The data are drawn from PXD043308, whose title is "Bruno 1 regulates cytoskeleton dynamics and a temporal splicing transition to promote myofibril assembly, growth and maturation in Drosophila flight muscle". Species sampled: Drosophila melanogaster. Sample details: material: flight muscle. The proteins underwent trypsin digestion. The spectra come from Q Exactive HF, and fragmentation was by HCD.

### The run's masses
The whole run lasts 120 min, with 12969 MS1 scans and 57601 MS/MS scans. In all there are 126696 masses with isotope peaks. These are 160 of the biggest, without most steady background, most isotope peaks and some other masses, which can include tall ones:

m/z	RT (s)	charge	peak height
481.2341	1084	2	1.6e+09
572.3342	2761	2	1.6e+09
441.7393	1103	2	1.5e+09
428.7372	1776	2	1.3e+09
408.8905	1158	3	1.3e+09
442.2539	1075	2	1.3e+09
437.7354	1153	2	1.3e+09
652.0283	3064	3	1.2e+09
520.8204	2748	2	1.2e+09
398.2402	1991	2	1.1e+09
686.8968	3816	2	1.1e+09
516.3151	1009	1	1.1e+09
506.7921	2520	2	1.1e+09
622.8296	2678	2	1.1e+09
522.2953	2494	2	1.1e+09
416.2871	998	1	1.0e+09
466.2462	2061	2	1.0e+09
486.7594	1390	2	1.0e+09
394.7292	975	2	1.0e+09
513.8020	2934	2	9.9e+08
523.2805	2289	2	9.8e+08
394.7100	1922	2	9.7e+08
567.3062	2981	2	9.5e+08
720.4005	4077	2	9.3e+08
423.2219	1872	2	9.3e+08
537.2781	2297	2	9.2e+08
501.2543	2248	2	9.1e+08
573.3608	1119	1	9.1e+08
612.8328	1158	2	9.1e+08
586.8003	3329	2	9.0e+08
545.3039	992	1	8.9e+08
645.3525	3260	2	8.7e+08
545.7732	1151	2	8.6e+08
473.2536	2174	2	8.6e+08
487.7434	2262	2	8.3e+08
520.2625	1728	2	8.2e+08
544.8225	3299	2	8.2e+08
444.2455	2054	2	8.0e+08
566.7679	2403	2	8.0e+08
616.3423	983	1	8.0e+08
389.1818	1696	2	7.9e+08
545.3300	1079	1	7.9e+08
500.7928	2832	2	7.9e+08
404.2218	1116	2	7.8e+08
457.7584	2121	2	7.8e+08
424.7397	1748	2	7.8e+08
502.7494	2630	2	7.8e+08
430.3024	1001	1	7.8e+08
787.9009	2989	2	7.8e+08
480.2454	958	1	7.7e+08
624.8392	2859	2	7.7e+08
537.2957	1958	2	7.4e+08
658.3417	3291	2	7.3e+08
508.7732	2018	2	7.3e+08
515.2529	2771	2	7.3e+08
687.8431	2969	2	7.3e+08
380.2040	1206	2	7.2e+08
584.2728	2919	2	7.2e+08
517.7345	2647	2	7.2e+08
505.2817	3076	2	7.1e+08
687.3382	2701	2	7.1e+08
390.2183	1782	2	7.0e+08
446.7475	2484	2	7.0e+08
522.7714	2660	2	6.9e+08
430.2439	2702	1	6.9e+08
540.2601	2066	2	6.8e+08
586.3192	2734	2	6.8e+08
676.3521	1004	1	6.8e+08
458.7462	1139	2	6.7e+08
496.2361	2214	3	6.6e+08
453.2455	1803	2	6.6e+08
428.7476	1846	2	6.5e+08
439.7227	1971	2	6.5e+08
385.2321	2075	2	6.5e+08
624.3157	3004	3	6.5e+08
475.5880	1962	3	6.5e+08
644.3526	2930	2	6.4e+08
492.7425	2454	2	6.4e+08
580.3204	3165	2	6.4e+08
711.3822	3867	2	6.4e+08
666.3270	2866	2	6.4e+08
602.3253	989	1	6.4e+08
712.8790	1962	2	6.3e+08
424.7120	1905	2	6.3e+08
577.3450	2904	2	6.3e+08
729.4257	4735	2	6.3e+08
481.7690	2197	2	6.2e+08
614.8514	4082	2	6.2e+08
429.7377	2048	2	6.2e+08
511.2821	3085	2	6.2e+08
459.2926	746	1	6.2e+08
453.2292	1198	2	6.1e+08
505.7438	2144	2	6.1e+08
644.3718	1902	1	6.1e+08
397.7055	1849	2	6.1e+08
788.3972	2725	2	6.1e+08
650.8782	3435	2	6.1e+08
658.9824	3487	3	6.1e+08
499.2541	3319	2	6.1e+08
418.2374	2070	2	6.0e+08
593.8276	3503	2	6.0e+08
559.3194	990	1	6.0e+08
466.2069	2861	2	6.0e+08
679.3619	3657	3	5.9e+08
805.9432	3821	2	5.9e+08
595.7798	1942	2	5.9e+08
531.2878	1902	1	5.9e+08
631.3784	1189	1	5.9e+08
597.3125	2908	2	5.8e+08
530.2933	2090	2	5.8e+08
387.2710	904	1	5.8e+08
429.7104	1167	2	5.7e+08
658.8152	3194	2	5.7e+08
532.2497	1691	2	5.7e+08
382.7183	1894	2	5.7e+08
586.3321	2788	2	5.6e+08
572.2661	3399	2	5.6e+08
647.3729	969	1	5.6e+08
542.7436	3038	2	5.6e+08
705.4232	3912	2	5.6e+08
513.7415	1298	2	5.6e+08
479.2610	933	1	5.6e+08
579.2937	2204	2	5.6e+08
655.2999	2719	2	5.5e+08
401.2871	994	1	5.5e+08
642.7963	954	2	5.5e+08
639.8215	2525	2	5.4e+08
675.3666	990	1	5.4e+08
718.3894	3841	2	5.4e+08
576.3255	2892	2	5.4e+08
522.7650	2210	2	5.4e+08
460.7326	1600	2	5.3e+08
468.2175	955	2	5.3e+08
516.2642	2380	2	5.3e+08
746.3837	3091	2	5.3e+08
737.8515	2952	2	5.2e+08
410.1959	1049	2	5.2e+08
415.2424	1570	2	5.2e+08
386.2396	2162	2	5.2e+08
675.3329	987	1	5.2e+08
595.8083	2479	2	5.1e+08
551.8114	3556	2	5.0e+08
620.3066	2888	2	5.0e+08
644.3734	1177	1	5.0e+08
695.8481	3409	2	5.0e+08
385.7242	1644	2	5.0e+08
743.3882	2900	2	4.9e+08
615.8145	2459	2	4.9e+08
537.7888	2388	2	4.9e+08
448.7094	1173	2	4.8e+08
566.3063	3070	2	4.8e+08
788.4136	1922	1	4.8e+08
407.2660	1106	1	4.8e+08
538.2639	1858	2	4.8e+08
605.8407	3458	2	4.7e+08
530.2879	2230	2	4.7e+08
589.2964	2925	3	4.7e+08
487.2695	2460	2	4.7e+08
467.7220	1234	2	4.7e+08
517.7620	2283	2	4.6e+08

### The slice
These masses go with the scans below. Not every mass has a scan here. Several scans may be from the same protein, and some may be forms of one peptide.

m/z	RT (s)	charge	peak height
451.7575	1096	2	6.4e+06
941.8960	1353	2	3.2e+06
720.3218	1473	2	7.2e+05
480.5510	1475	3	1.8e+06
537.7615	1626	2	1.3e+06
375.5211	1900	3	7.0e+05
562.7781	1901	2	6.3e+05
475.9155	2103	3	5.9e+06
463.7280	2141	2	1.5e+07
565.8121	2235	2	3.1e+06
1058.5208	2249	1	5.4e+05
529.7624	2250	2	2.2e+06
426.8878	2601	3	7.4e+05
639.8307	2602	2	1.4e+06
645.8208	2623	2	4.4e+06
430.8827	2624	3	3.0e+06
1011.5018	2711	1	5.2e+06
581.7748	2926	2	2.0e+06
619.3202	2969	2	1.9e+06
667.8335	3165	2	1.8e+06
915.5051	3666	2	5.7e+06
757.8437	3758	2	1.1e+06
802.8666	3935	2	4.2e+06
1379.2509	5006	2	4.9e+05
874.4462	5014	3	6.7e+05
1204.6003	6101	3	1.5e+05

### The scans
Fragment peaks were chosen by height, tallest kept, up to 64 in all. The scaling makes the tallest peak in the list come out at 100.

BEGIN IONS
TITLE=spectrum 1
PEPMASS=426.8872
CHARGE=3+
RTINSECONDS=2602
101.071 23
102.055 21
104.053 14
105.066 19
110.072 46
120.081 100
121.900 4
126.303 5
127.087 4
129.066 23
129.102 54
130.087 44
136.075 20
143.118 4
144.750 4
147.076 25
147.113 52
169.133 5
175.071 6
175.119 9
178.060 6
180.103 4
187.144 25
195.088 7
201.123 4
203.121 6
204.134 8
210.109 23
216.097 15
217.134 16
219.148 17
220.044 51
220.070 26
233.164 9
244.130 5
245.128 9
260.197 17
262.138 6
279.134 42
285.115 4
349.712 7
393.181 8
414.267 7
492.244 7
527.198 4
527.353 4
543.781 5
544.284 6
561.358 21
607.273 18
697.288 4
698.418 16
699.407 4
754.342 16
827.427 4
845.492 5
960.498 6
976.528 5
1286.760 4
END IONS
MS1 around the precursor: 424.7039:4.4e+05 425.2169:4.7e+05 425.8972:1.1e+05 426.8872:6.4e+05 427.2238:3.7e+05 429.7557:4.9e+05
Leading candidate: SSQMFHSTLLK [near certain]
Protein: LD15586p (l(2)k09913, Q7K274)
Explained peaks: 101.07 imm Q | 104.05 imm M | 110.07 imm H | 120.08 imm F | 129.10 y1-H2O+ | 130.09 y1-NH3+ | 147.08 a2+ | 147.11 y1+ | 175.07 b2+ | 187.14 y3++ | 216.10 SQ internal | 260.20 y2+ | 285.12 b3-H2O+ | 349.71 y6++ | 544.28 y9-NH3++ | 561.36 y5+ | 698.42 y6+ | 845.49 y7+ | 976.53 y8+
Further peaks fit a co-eluting peptide: VFDVMDK (2+, m/z 427.21): 262.14 y2+ | 393.18 y3+ | 492.24 y4+ | 607.27 y5+ | 754.34 y6+

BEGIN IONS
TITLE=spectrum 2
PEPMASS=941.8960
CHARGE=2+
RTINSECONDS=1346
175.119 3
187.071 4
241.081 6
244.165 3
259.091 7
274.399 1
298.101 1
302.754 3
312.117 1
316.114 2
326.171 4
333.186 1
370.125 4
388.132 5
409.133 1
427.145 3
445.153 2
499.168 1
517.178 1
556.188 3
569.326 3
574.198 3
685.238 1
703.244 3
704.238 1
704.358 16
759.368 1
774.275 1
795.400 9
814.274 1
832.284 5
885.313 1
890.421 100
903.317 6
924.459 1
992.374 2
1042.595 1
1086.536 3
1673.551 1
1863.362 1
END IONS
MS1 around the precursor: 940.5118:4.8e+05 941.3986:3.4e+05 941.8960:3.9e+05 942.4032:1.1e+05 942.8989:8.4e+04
Leading candidate: not identified

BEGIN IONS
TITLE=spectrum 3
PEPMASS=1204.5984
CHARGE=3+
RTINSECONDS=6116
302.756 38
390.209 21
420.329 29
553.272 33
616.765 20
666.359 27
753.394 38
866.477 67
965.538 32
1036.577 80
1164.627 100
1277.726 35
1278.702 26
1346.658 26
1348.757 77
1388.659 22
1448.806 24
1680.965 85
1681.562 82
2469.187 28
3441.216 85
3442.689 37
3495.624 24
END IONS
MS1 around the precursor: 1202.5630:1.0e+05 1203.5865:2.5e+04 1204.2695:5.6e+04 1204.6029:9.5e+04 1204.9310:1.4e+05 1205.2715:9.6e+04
Leading candidate: no confident match

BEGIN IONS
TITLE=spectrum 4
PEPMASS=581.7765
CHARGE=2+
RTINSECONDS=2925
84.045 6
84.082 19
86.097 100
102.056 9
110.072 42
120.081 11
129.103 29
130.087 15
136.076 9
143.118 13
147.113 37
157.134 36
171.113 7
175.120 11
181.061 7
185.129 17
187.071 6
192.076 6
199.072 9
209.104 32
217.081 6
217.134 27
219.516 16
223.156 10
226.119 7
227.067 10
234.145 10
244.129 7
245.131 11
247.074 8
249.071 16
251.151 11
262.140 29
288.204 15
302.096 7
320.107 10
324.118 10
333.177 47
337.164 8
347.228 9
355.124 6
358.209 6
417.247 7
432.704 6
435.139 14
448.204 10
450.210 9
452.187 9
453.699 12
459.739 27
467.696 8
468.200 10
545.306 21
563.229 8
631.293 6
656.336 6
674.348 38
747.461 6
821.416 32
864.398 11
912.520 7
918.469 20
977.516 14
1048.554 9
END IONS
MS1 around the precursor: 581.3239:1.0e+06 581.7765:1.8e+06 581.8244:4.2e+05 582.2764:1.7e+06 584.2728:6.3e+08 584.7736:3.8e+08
Leading candidate: EDPFEQELR [very likely]
Protein: Aspartyl beta-hydroxylase, isoform H (Asph, A0A0B4K7C1)
Explained peaks: 84.05 imm E-H2O | 86.10 imm L/I | 102.06 a1+ | 120.08 imm F | 175.12 y1+ | 217.08 a2+ | 227.07 b2-H2O+ | 288.20 y2+ | 324.12 b3-H2O+ | 417.25 y3+ | 459.74 y7++ | 545.31 y4+ | 656.34 y5-H2O+ | 674.35 y5+ | 821.42 y6+ | 918.47 y7+

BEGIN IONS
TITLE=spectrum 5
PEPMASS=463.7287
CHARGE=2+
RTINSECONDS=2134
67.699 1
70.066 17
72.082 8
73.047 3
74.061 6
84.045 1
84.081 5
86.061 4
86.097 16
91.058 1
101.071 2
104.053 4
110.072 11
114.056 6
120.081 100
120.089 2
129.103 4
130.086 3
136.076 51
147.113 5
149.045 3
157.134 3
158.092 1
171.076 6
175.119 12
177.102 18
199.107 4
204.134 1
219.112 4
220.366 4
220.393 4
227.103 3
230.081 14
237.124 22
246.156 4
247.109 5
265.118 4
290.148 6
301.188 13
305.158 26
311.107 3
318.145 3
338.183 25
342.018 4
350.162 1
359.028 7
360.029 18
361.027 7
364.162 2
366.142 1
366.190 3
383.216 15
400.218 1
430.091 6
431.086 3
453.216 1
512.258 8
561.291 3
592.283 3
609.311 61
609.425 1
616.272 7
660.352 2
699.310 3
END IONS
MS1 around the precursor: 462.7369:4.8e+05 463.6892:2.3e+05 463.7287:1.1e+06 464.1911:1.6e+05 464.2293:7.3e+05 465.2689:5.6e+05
Leading candidate: (+42.01)-AGFPEHAR [near certain]
Protein: LD43650p (Mtch, Q9V3Y4)
Explained peaks: 70.07 imm P | 84.05 imm E-H2O | 86.06 a1+ | 110.07 imm H | 114.06 b1+ | 120.08 imm F | 158.09 y1-NH3+ | 171.08 b2+ | 175.12 y1+ | 199.11 PE-CO internal | 227.10 PE internal | 246.16 y2+ | 290.15 a3+ | 305.16 y5++ | 318.15 b3+ | 364.16 PEH internal | 366.19 y3-NH3+ | 383.22 y3+ | 512.26 y4+ | 592.28 y5-NH3+ | 609.31 y5+

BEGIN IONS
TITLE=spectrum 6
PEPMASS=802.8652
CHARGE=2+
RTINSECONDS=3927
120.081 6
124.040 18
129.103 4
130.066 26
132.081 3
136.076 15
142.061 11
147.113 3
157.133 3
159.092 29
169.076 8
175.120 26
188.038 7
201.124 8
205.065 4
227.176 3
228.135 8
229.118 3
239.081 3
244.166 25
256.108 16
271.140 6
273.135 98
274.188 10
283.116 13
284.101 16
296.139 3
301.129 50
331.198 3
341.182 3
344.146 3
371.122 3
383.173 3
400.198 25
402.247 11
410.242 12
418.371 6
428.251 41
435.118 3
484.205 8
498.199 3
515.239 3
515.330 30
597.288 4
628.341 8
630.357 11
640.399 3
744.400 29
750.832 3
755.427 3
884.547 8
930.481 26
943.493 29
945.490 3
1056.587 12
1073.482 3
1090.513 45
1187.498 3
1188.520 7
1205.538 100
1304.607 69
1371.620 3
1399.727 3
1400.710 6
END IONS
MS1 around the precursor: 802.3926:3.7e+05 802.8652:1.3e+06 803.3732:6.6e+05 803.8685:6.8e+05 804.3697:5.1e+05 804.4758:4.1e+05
Leading candidate: NWVDC(+57.02)WNDLQVR [near certain]
Protein: LD43650p (Mtch, Q9V3Y4)
Explained peaks: 159.09 imm W | 175.12 y1+ | 201.12 DL-CO internal | 228.14 QV internal | 229.12 DL internal | 273.14 a2+ | 274.19 y2+ | 283.12 b2-H2O+ | 284.10 b2-NH3+ | 301.13 b2+ | 383.17 b3-NH3+ | 400.20 b3+ | 402.25 y3+ | 498.20 b4-NH3+ | 515.33 y4+ | 630.36 y5+ | 744.40 y6+ | 930.48 y7+ | 1073.48 y8-NH3+ | 1090.51 y8+ | 1188.52 y9-NH3+ | 1205.54 y9+ | 1304.61 y10+

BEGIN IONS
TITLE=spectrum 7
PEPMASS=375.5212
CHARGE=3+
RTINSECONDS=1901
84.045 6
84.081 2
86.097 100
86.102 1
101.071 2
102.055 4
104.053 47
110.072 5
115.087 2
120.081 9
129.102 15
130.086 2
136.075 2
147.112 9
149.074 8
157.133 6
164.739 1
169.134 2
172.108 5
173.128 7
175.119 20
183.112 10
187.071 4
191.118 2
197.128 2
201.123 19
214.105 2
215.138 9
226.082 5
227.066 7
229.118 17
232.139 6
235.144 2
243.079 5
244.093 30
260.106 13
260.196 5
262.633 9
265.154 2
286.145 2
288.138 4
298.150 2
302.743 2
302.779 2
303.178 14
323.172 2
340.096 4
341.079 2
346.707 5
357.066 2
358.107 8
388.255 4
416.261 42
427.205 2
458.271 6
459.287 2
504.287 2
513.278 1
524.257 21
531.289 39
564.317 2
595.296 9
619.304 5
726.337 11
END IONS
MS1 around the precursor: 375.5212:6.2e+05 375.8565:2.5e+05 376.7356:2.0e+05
Leading candidate: IEGVMAPHDR [near certain]
Protein: ATP-dependent RNA helicase p62 (Rm62, P19109)
Explained peaks: 84.05 imm E-H2O | 86.10 imm L/I | 102.06 imm E | 104.05 imm M | 110.07 imm H | 175.12 y1+ | 214.11 y3++ | 215.14 a2+ | 262.63 y4++ | 288.14 GVM internal | 298.15 y5++ | 427.21 y3+ | 524.26 y4+ | 595.30 y5+ | 726.34 y6+

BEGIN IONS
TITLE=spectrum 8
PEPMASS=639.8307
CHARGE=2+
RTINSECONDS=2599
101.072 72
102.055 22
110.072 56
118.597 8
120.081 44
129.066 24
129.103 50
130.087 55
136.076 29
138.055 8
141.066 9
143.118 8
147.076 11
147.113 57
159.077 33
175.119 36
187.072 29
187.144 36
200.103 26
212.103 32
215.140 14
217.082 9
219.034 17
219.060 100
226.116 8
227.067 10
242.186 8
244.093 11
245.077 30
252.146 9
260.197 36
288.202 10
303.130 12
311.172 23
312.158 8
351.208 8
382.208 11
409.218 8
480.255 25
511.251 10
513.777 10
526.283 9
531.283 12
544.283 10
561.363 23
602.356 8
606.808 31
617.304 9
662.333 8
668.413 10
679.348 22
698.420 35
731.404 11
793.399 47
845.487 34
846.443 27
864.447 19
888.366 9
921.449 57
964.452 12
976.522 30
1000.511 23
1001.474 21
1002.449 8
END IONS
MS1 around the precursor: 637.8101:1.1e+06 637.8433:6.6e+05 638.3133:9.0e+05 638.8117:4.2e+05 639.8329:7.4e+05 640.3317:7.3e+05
Same neutral mass as scan 1, at another charge and at about the same time. Shared peaks include scan 1's y1+, y2+, y5+, y6+, y7+ and y8+.
Leading candidate: SSQMFHSTLLK [near certain]
Protein: LD15586p (l(2)k09913, Q7K274)
Explained peaks: 101.07 imm Q | 110.07 imm H | 120.08 imm F | 129.10 y1-H2O+ | 130.09 y1-NH3+ | 147.08 a2+ | 147.11 y1+ | 242.19 y2-H2O+ | 260.20 y2+ | 303.13 b3+ | 480.26 y8-NH3++ | 544.28 y9-NH3++ | 561.36 y5+ | 698.42 y6+ | 845.49 y7+ | 888.37 b8-H2O+ | 976.52 y8+
Further peaks fit a co-eluting peptide: EDLGANAQAFSR (2+, m/z 639.81): 175.12 y1+ | 245.08 b2+ | 409.22 y3+ | 679.35 y6+ | 793.40 y7+ | 921.45 y9+

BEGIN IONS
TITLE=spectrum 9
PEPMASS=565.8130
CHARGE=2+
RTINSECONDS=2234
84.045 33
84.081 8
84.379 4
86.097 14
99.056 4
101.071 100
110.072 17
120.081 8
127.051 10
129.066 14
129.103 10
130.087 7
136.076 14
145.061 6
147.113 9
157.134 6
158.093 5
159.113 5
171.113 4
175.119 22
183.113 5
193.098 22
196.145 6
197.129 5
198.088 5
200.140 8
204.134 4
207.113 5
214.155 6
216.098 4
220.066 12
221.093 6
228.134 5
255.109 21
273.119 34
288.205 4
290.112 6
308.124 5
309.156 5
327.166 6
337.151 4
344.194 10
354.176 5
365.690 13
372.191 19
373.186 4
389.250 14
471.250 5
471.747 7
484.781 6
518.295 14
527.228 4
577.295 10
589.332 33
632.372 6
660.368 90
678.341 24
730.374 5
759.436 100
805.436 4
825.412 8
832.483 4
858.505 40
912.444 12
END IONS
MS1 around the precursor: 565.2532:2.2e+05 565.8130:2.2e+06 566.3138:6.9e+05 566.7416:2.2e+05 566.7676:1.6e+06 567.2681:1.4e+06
Leading candidate: GSQVVAAETIR [near certain]
Protein: LD15586p (l(2)k09913, Q7K274)
Explained peaks: 84.05 imm E-H2O | 86.10 imm L/I | 101.07 imm Q | 127.05 b2-H2O+ | 145.06 b2+ | 158.09 y1-NH3+ | 171.11 VA internal | 175.12 y1+ | 198.09 SQ-H2O internal | 200.14 QV-CO internal | 216.10 SQ internal | 228.13 QV internal | 255.11 b3-H2O+ | 273.12 b3+ | 288.21 y2+ | 344.19 a4+ | 354.18 b4-H2O+ | 372.19 b4+ | 389.25 y3+ | 484.78 y9-H2O++ | 518.30 y4+ | 589.33 y5+ | 660.37 y6+ | 759.44 y7+ | 825.41 b9-H2O+ | 858.51 y8+
Further peaks fit a co-eluting peptide: GYSFTTTAER (2+, m/z 566.77): 221.09 b2+ | 308.12 b3+ | 577.30 y5+ | 678.34 y6+ | 912.44 y8+

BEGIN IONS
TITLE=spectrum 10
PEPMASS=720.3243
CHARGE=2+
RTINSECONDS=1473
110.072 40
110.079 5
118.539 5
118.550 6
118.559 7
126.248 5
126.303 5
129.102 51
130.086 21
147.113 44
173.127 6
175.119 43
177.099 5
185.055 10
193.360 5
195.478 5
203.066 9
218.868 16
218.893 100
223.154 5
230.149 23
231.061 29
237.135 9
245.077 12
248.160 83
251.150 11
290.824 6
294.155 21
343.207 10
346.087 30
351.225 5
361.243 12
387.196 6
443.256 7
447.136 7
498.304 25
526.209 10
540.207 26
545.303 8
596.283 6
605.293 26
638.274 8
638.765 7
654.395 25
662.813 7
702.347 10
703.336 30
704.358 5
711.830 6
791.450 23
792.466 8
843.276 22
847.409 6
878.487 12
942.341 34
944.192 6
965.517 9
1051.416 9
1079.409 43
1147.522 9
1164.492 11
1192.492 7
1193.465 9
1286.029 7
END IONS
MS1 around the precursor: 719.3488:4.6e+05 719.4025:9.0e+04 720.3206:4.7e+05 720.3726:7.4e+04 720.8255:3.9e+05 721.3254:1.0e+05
Leading candidate: DDDESSHGVHITK [near certain]
Protein: Aspartyl beta-hydroxylase, isoform H (Asph, A0A0B4K7C1)
Explained peaks: 110.07 imm H | 129.10 y1-H2O+ | 130.09 y1-NH3+ | 147.11 y1+ | 203.07 a2+ | 223.15 HI-CO internal | 230.15 y2-H2O+ | 231.06 b2+ | 237.14 VH internal | 245.08 DE internal | 248.16 y2+ | 251.15 HI internal | 294.16 HGV internal | 346.09 b3+ | 361.24 y3+ | 447.14 DDES internal | 498.30 y4+ | 540.21 b10++ | 596.28 y11-H2O++ | 605.29 y11++ | 638.27 b12-H2O++ | 654.40 y6+ | 662.81 y12++ | 791.45 y7+ | 843.28 b8+ | 878.49 y8+ | 942.34 b9+ | 965.52 y9+ | 1051.42 a10+ | 1079.41 b10+ | 1164.49 a11+ | 1192.49 b11+

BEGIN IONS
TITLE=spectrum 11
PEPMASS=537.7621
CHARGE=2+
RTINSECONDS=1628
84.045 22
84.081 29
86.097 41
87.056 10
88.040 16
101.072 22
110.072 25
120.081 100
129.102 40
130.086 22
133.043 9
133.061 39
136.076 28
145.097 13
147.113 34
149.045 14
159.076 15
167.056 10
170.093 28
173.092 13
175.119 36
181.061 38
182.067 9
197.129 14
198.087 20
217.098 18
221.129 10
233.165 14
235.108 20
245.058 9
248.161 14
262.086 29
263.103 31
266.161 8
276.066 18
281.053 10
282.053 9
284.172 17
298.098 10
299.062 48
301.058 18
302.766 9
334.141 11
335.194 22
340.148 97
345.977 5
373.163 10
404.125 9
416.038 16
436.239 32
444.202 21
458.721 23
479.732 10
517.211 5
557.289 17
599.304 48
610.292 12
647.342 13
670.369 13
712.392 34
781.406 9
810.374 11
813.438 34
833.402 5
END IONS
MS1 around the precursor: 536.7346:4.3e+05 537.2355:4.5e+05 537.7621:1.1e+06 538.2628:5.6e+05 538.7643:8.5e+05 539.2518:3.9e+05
Leading candidate: NM(+15.99)TLYTSTK [near certain]
Protein: LD15586p (l(2)k09913, Q7K274)
Explained peaks: 84.08 imm K-NH3 | 86.10 imm L/I | 87.06 a1+ | 129.10 y1-H2O+ | 130.09 y1-NH3+ | 136.08 imm Y | 147.11 y1+ | 198.09 b2-CH4SO+ | 245.06 b2-NH3+ | 248.16 y2+ | 262.09 b2+ | 335.19 y3+ | 436.24 y4+ | 599.30 y5+ | 712.39 y6+ | 813.44 y7+
Further peaks fit a co-eluting peptide: DC(+57.02)QLIC(+57.02)HK (2+, m/z 537.25): 276.07 b2+ | 284.17 y2+ | 404.13 b3+ | 444.20 y3+ | 517.21 b4+ | 557.29 y4+ | 670.37 y5+

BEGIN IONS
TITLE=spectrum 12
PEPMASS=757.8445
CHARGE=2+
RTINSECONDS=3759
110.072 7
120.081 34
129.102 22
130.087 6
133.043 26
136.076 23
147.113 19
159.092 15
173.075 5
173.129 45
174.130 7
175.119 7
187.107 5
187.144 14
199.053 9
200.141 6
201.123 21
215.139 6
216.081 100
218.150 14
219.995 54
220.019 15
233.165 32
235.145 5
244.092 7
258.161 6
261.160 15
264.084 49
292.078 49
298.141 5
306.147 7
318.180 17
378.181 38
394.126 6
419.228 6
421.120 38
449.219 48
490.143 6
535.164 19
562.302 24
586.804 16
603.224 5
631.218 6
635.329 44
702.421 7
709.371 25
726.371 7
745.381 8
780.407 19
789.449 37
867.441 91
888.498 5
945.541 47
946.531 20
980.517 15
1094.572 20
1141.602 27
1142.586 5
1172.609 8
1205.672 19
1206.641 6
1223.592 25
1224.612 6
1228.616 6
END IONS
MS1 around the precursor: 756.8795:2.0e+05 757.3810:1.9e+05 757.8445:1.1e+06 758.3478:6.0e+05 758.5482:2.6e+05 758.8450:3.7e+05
Leading candidate: C(+57.02)MENISAFLAC(+57.02)AK [near certain]
Protein: Transgelin (Chd64, Q9VZI1)
Explained peaks: 120.08 imm F | 129.10 y1-H2O+ | 130.09 y1-NH3+ | 133.04 a1+ | 147.11 y1+ | 200.14 y2-H2O+ | 201.12 y2-NH3+ | 218.15 y2+ | 233.17 FL-CO internal | 244.09 EN internal | 261.16 FL internal | 264.08 a2+ | 292.08 b2+ | 306.15 SAF internal | 378.18 y3+ | 419.23 ISAF internal | 421.12 b3+ | 449.22 y4+ | 535.16 b4+ | 562.30 y5+ | 631.22 b5-NH3+ | 709.37 y6+ | 780.41 y7+ | 867.44 y8+ | 980.52 y9+ | 1094.57 y10+

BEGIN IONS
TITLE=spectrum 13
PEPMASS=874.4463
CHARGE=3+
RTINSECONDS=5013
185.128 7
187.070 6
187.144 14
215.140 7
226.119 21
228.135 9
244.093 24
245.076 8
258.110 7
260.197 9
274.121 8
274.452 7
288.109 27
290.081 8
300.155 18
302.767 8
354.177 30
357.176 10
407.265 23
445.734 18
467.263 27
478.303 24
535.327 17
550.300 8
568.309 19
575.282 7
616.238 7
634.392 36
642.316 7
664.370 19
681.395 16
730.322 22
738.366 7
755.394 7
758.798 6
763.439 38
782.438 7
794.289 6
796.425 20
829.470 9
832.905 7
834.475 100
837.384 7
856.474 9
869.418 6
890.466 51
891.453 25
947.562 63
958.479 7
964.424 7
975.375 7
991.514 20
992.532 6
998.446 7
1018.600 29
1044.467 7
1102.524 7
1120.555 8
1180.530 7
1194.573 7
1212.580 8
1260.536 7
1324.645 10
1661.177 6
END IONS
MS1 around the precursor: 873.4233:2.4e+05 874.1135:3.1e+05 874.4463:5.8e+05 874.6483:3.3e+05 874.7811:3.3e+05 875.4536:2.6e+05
Leading candidate: LTPQQLTGEDEFDQAIAEGVAFIK as its M+1 isotope [near certain]
Protein: Thioredoxin domain-containing protein 5 homolog (prtp, Q9VYV3)
Explained peaks: 185.13 AI internal | 187.07 GE internal | 187.14 a2+ | 215.14 b2+ | 226.12 PQ internal | 228.14 GVA internal | 244.09 DQ internal | 245.08 ED internal | 258.11 AEG internal | 260.20 y2+ | 354.18 PQQ internal | 357.18 AEGV internal | 407.27 y3+ | 467.26 PQQL internal | 478.30 y4+ | 550.30 b5-H2O+ | 568.31 b5+ | 634.39 y6+ | 664.37 b6-NH3+ | 681.40 b6+ | 763.44 y7+ | 782.44 b7+ | 834.48 y8+ | 947.56 y9+ | 1018.60 y10+ | 1194.57 b11-H2O+ | 1212.58 b11+

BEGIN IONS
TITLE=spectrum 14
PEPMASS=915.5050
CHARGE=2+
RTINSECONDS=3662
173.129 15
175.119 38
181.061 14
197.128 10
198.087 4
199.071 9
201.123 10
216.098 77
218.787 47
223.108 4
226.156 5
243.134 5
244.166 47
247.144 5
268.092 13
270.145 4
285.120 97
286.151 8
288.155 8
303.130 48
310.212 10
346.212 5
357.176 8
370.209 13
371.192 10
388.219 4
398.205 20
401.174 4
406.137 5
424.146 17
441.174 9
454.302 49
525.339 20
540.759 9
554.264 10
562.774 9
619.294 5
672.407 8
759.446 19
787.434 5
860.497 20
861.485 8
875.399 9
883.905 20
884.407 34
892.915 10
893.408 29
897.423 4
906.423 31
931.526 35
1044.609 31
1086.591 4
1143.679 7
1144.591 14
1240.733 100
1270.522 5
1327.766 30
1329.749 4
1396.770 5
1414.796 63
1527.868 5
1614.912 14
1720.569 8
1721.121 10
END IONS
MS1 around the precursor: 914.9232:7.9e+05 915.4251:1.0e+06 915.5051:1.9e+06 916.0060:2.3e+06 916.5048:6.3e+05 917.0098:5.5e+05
Leading candidate: SQSISSPVIATSFAPLPK [near certain]
Protein: LD43650p (Mtch, Q9V3Y4)
Explained peaks: 173.13 SI-CO internal | 197.13 PV internal | 198.09 b2-H2O+ | 199.07 b2-NH3+ | 201.12 SI internal | 216.10 b2+ | 226.16 y2-H2O+ | 244.17 y2+ | 270.15 SIS-H2O internal | 285.12 b3-H2O+ | 288.16 SIS internal | 303.13 b3+ | 310.21 PVI internal | 371.19 SSPV internal | 398.21 b4-H2O+ | 454.30 y4+ | 525.34 y5+ | 672.41 y6+ | 759.45 y7+ | 860.50 y8+ | 931.53 y9+ | 1044.61 y10+ | 1143.68 y11+ | 1240.73 y12+ | 1327.77 y13+ | 1414.80 y14+ | 1527.87 y15+ | 1614.91 y16+

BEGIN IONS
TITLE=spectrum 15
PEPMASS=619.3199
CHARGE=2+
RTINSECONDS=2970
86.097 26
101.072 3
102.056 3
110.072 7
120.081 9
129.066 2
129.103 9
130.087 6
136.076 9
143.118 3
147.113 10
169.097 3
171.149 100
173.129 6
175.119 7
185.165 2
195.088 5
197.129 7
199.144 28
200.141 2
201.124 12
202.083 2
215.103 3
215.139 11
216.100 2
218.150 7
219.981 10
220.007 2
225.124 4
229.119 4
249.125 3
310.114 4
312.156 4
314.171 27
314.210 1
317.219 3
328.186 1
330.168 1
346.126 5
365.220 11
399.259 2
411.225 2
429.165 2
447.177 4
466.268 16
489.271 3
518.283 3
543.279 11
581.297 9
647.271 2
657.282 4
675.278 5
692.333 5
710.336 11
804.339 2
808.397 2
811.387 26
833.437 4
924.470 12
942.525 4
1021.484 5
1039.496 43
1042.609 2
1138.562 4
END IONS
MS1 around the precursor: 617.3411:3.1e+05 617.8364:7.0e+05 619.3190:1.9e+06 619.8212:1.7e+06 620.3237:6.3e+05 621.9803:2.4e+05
Leading candidate: VVDLTEDTFAK [near certain]
Protein: Thioredoxin domain-containing protein 5 homolog (prtp, Q9VYV3)
Explained peaks: 86.10 imm L/I | 102.06 imm E | 120.08 imm F | 129.10 y1-H2O+ | 130.09 y1-NH3+ | 147.11 y1+ | 171.15 a2+ | 197.13 LT-H2O internal | 199.14 b2+ | 200.14 y2-H2O+ | 201.12 y2-NH3+ | 215.10 VD internal | 215.14 LT internal | 218.15 y2+ | 229.12 DL internal | 249.13 TF internal | 312.16 DLT-H2O internal | 314.17 b3+ | 328.19 VDL internal | 330.17 DLT internal | 346.13 TED internal | 365.22 y3+ | 466.27 y4+ | 581.30 y5+ | 692.33 y6-H2O+ | 710.34 y6+ | 811.39 y7+ | 924.47 y8+ | 1021.48 y9-H2O+ | 1039.50 y9+ | 1138.56 y10+

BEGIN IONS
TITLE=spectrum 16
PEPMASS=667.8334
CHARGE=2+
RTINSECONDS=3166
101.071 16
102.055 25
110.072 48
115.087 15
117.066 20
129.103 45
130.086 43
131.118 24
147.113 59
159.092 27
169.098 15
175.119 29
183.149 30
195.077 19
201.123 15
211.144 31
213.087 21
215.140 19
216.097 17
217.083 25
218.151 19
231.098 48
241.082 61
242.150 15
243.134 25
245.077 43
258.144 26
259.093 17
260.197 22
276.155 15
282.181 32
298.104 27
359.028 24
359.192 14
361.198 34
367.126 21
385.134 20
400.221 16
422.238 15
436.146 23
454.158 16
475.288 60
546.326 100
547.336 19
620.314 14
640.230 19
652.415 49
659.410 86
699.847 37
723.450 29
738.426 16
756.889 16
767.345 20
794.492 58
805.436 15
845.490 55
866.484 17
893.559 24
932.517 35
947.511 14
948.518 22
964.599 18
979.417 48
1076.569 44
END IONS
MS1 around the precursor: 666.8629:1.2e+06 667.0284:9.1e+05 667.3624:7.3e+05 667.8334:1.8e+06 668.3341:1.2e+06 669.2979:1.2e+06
Leading candidate: EEGSSWLASQIK [near certain]
Protein: Aspartyl beta-hydroxylase, isoform H (Asph, A0A0B4K7C1)
Explained peaks: 101.07 imm Q | 102.06 a1+ | 129.10 y1-H2O+ | 130.09 y1-NH3+ | 147.11 y1+ | 159.09 imm W | 231.10 a2+ | 241.08 b2-H2O+ | 259.09 b2+ | 260.20 y2+ | 298.10 b3-H2O+ | 385.13 b4-H2O+ | 400.22 LASQ internal | 475.29 y4+ | 546.33 y5+ | 659.41 y6+ | 845.49 y7+ | 932.52 y8+ | 1076.57 y10+

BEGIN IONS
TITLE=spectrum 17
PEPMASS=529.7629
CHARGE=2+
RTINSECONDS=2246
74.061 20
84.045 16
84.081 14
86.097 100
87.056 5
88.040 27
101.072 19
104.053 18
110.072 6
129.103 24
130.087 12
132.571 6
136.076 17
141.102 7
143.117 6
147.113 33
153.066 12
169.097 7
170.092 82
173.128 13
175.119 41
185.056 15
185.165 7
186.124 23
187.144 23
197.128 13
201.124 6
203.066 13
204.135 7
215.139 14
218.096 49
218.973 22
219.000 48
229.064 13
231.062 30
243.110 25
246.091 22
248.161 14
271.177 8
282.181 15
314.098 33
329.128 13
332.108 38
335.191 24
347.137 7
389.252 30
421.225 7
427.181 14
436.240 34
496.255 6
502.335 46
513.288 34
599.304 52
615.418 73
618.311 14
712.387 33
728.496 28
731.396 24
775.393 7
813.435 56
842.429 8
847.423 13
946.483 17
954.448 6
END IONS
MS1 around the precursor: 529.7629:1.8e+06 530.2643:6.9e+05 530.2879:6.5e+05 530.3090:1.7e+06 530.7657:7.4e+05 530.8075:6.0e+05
Relative to scan 11, this peptide measures about 16.00 Da lighter. Recurring here: scan 11's y1+, y2+, y3+, y4+, y5+, y6+ and y7+. Moved by the same mass: that scan's b2+ to 246.09.
Leading candidate: NMTLYTSTK [near certain]
Protein: LD15586p (l(2)k09913, Q7K274)
Explained peaks: 74.06 imm T | 84.08 imm K-NH3 | 86.10 imm L/I | 87.06 a1+ | 104.05 imm M | 129.10 y1-H2O+ | 130.09 y1-NH3+ | 136.08 imm Y | 147.11 y1+ | 218.10 a2+ | 229.06 b2-NH3+ | 246.09 b2+ | 248.16 y2+ | 329.13 b3-H2O+ | 335.19 y3+ | 347.14 b3+ | 436.24 y4+ | 599.30 y5+ | 712.39 y6+ | 813.44 y7+

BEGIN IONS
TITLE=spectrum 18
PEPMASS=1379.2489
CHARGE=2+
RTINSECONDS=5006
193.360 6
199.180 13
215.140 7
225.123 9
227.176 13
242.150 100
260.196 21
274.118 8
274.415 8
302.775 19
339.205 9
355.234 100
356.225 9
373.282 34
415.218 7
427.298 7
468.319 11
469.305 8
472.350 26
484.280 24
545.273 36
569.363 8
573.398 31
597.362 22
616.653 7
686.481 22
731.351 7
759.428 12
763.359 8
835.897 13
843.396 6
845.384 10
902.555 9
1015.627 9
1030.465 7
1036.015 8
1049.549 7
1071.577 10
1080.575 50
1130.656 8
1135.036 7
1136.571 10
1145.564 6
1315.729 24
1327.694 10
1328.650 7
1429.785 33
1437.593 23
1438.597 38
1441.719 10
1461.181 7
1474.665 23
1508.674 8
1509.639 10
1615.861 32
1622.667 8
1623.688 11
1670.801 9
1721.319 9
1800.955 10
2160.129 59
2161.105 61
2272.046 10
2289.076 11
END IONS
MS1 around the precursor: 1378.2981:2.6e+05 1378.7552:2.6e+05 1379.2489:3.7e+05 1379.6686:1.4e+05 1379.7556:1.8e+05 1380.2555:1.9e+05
Leading candidate: unknown

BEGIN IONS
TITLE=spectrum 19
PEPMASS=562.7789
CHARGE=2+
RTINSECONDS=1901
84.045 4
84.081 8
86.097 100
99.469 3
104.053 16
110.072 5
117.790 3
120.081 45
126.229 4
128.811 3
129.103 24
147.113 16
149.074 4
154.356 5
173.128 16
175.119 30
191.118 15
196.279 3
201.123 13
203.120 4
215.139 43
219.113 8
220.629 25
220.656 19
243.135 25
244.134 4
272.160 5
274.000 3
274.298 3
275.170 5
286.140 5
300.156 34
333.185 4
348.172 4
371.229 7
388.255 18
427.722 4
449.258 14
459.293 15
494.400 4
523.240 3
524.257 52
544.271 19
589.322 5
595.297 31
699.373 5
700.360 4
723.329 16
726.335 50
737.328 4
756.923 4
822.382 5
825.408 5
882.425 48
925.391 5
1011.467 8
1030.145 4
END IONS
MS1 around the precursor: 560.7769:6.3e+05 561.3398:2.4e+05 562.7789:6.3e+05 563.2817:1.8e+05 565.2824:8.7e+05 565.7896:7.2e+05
The same neutral mass as scan 7, in a different charge state and at about the same time. Recurring here: scan 7's y1+, y4+, y5+ and y6+.
Leading candidate: IEGVMAPHDR [near certain]
Protein: ATP-dependent RNA helicase p62 (Rm62, P19109)
Explained peaks: 84.05 imm E-H2O | 86.10 imm L/I | 104.05 imm M | 110.07 imm H | 175.12 y1+ | 215.14 a2+ | 243.14 b2+ | 272.16 a3+ | 286.14 EGV internal | 300.16 b3+ | 524.26 y4+ | 595.30 y5+ | 726.34 y6+ | 825.41 y7+ | 882.43 y8+ | 1011.47 y9+

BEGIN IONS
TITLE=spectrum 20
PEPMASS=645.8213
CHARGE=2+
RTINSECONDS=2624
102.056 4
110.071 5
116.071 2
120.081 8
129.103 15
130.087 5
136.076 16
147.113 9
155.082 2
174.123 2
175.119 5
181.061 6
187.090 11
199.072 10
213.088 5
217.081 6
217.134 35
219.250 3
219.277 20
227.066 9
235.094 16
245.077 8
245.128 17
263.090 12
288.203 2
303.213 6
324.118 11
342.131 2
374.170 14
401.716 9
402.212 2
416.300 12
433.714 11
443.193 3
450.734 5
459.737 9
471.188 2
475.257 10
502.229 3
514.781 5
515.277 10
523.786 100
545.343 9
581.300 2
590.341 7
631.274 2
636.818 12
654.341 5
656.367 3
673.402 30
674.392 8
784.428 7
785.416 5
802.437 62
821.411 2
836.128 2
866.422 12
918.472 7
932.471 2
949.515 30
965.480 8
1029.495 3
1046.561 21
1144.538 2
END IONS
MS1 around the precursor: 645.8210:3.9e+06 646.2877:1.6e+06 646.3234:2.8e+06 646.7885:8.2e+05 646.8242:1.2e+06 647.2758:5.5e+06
Relative to scan 4, the neutral mass is about 128.09 Da heavier. Moved by the same mass: scan 4's y1+ to 303.21 (y2+ here), y2+ to 416.30 (y3+ here), y3+ to 545.34 (y4+ here), y4+ to 673.40 (y5+ here), y5+ to 802.44 (y6+ here).
Leading candidate: EDPFEQELRK [near certain]
Protein: Aspartyl beta-hydroxylase, isoform H (Asph, A0A0B4K7C1)
Explained peaks: 102.06 a1+ | 120.08 imm F | 129.10 y1-H2O+ | 130.09 y1-NH3+ | 147.11 y1+ | 213.09 DP internal | 217.08 a2+ | 217.13 PF-CO internal | 227.07 b2-H2O+ | 245.08 b2+ | 245.13 PF internal | 303.21 y2+ | 324.12 b3-H2O+ | 342.13 b3+ | 374.17 PFE internal | 416.30 y3+ | 471.19 b4-H2O+ | 475.26 y7++ | 502.23 PFEQ internal | 514.78 y8-H2O++ | 515.28 y8-NH3++ | 523.79 y8++ | 545.34 y4+ | 581.30 y9++ | 631.27 PFEQE internal | 636.82 precursor-H2O++ | 656.37 y5-NH3+ | 673.40 y5+ | 784.43 y6-H2O+ | 785.42 y6-NH3+ | 802.44 y6+ | 949.52 y7+ | 1046.56 y8+ | 1144.54 b9+

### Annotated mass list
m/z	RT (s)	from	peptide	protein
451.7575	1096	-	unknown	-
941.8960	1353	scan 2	unknown	-
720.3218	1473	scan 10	DDDESSHGVHITK	Asph
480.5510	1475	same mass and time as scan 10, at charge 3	DDDESSHGVHITK	Asph
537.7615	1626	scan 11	NM(+15.99)TLYTSTK	LD15586p (Q7K274)
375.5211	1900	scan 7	IEGVMAPHDR	Rm62
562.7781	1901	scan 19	IEGVMAPHDR	Rm62
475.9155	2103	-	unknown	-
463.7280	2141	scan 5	(+42.01)-AGFPEHAR	Mtch
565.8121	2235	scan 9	GSQVVAAETIR	LD15586p (Q7K274)
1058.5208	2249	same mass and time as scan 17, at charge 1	NMTLYTSTK	LD15586p (Q7K274)
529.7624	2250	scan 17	NMTLYTSTK	LD15586p (Q7K274)
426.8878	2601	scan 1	SSQMFHSTLLK	LD15586p (Q7K274)
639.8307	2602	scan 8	SSQMFHSTLLK	LD15586p (Q7K274)
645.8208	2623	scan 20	EDPFEQELRK	Asph
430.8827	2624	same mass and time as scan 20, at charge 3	EDPFEQELRK	Asph
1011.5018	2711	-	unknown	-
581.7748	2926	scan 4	EDPFEQELR	Asph
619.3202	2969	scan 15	VVDLTEDTFAK	prtp
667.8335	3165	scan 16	EEGSSWLASQIK	Asph
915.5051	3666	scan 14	SQSISSPVIATSFAPLPK	Mtch
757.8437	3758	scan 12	C(+57.02)MENISAFLAC(+57.02)AK	Chd64
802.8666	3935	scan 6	NWVDC(+57.02)WNDLQVR	Mtch
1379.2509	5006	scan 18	unknown	-
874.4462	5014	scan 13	LTPQQLTGEDEFDQAIAEGVAFIK as its M+1 isotope	prtp
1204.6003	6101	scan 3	unknown	-

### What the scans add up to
- Scans 1, 8, 9, 11 and 17: 3 peptides of LD15586p (l(2)k09913, Q7K274). These scans cover residues 119-127, 191-201 and 300-310 of its 389 residues.
- Scans 4, 10, 16 and 20: 4 peptides of Aspartyl beta-hydroxylase, isoform H (Asph, A0A0B4K7C1). These scans cover residues 36-48, 356-367 and 379-388 of its 803 residues.
- Scans 5, 6 and 14: 3 peptides of LD43650p (Mtch, Q9V3Y4). These scans cover residues 2-9, 270-281 and 294-311 of its 316 residues.
- Scans 13 and 15: 2 peptides of Thioredoxin domain-containing protein 5 homolog (prtp, Q9VYV3). These scans cover residues 168-178 and 302-325 of its 416 residues.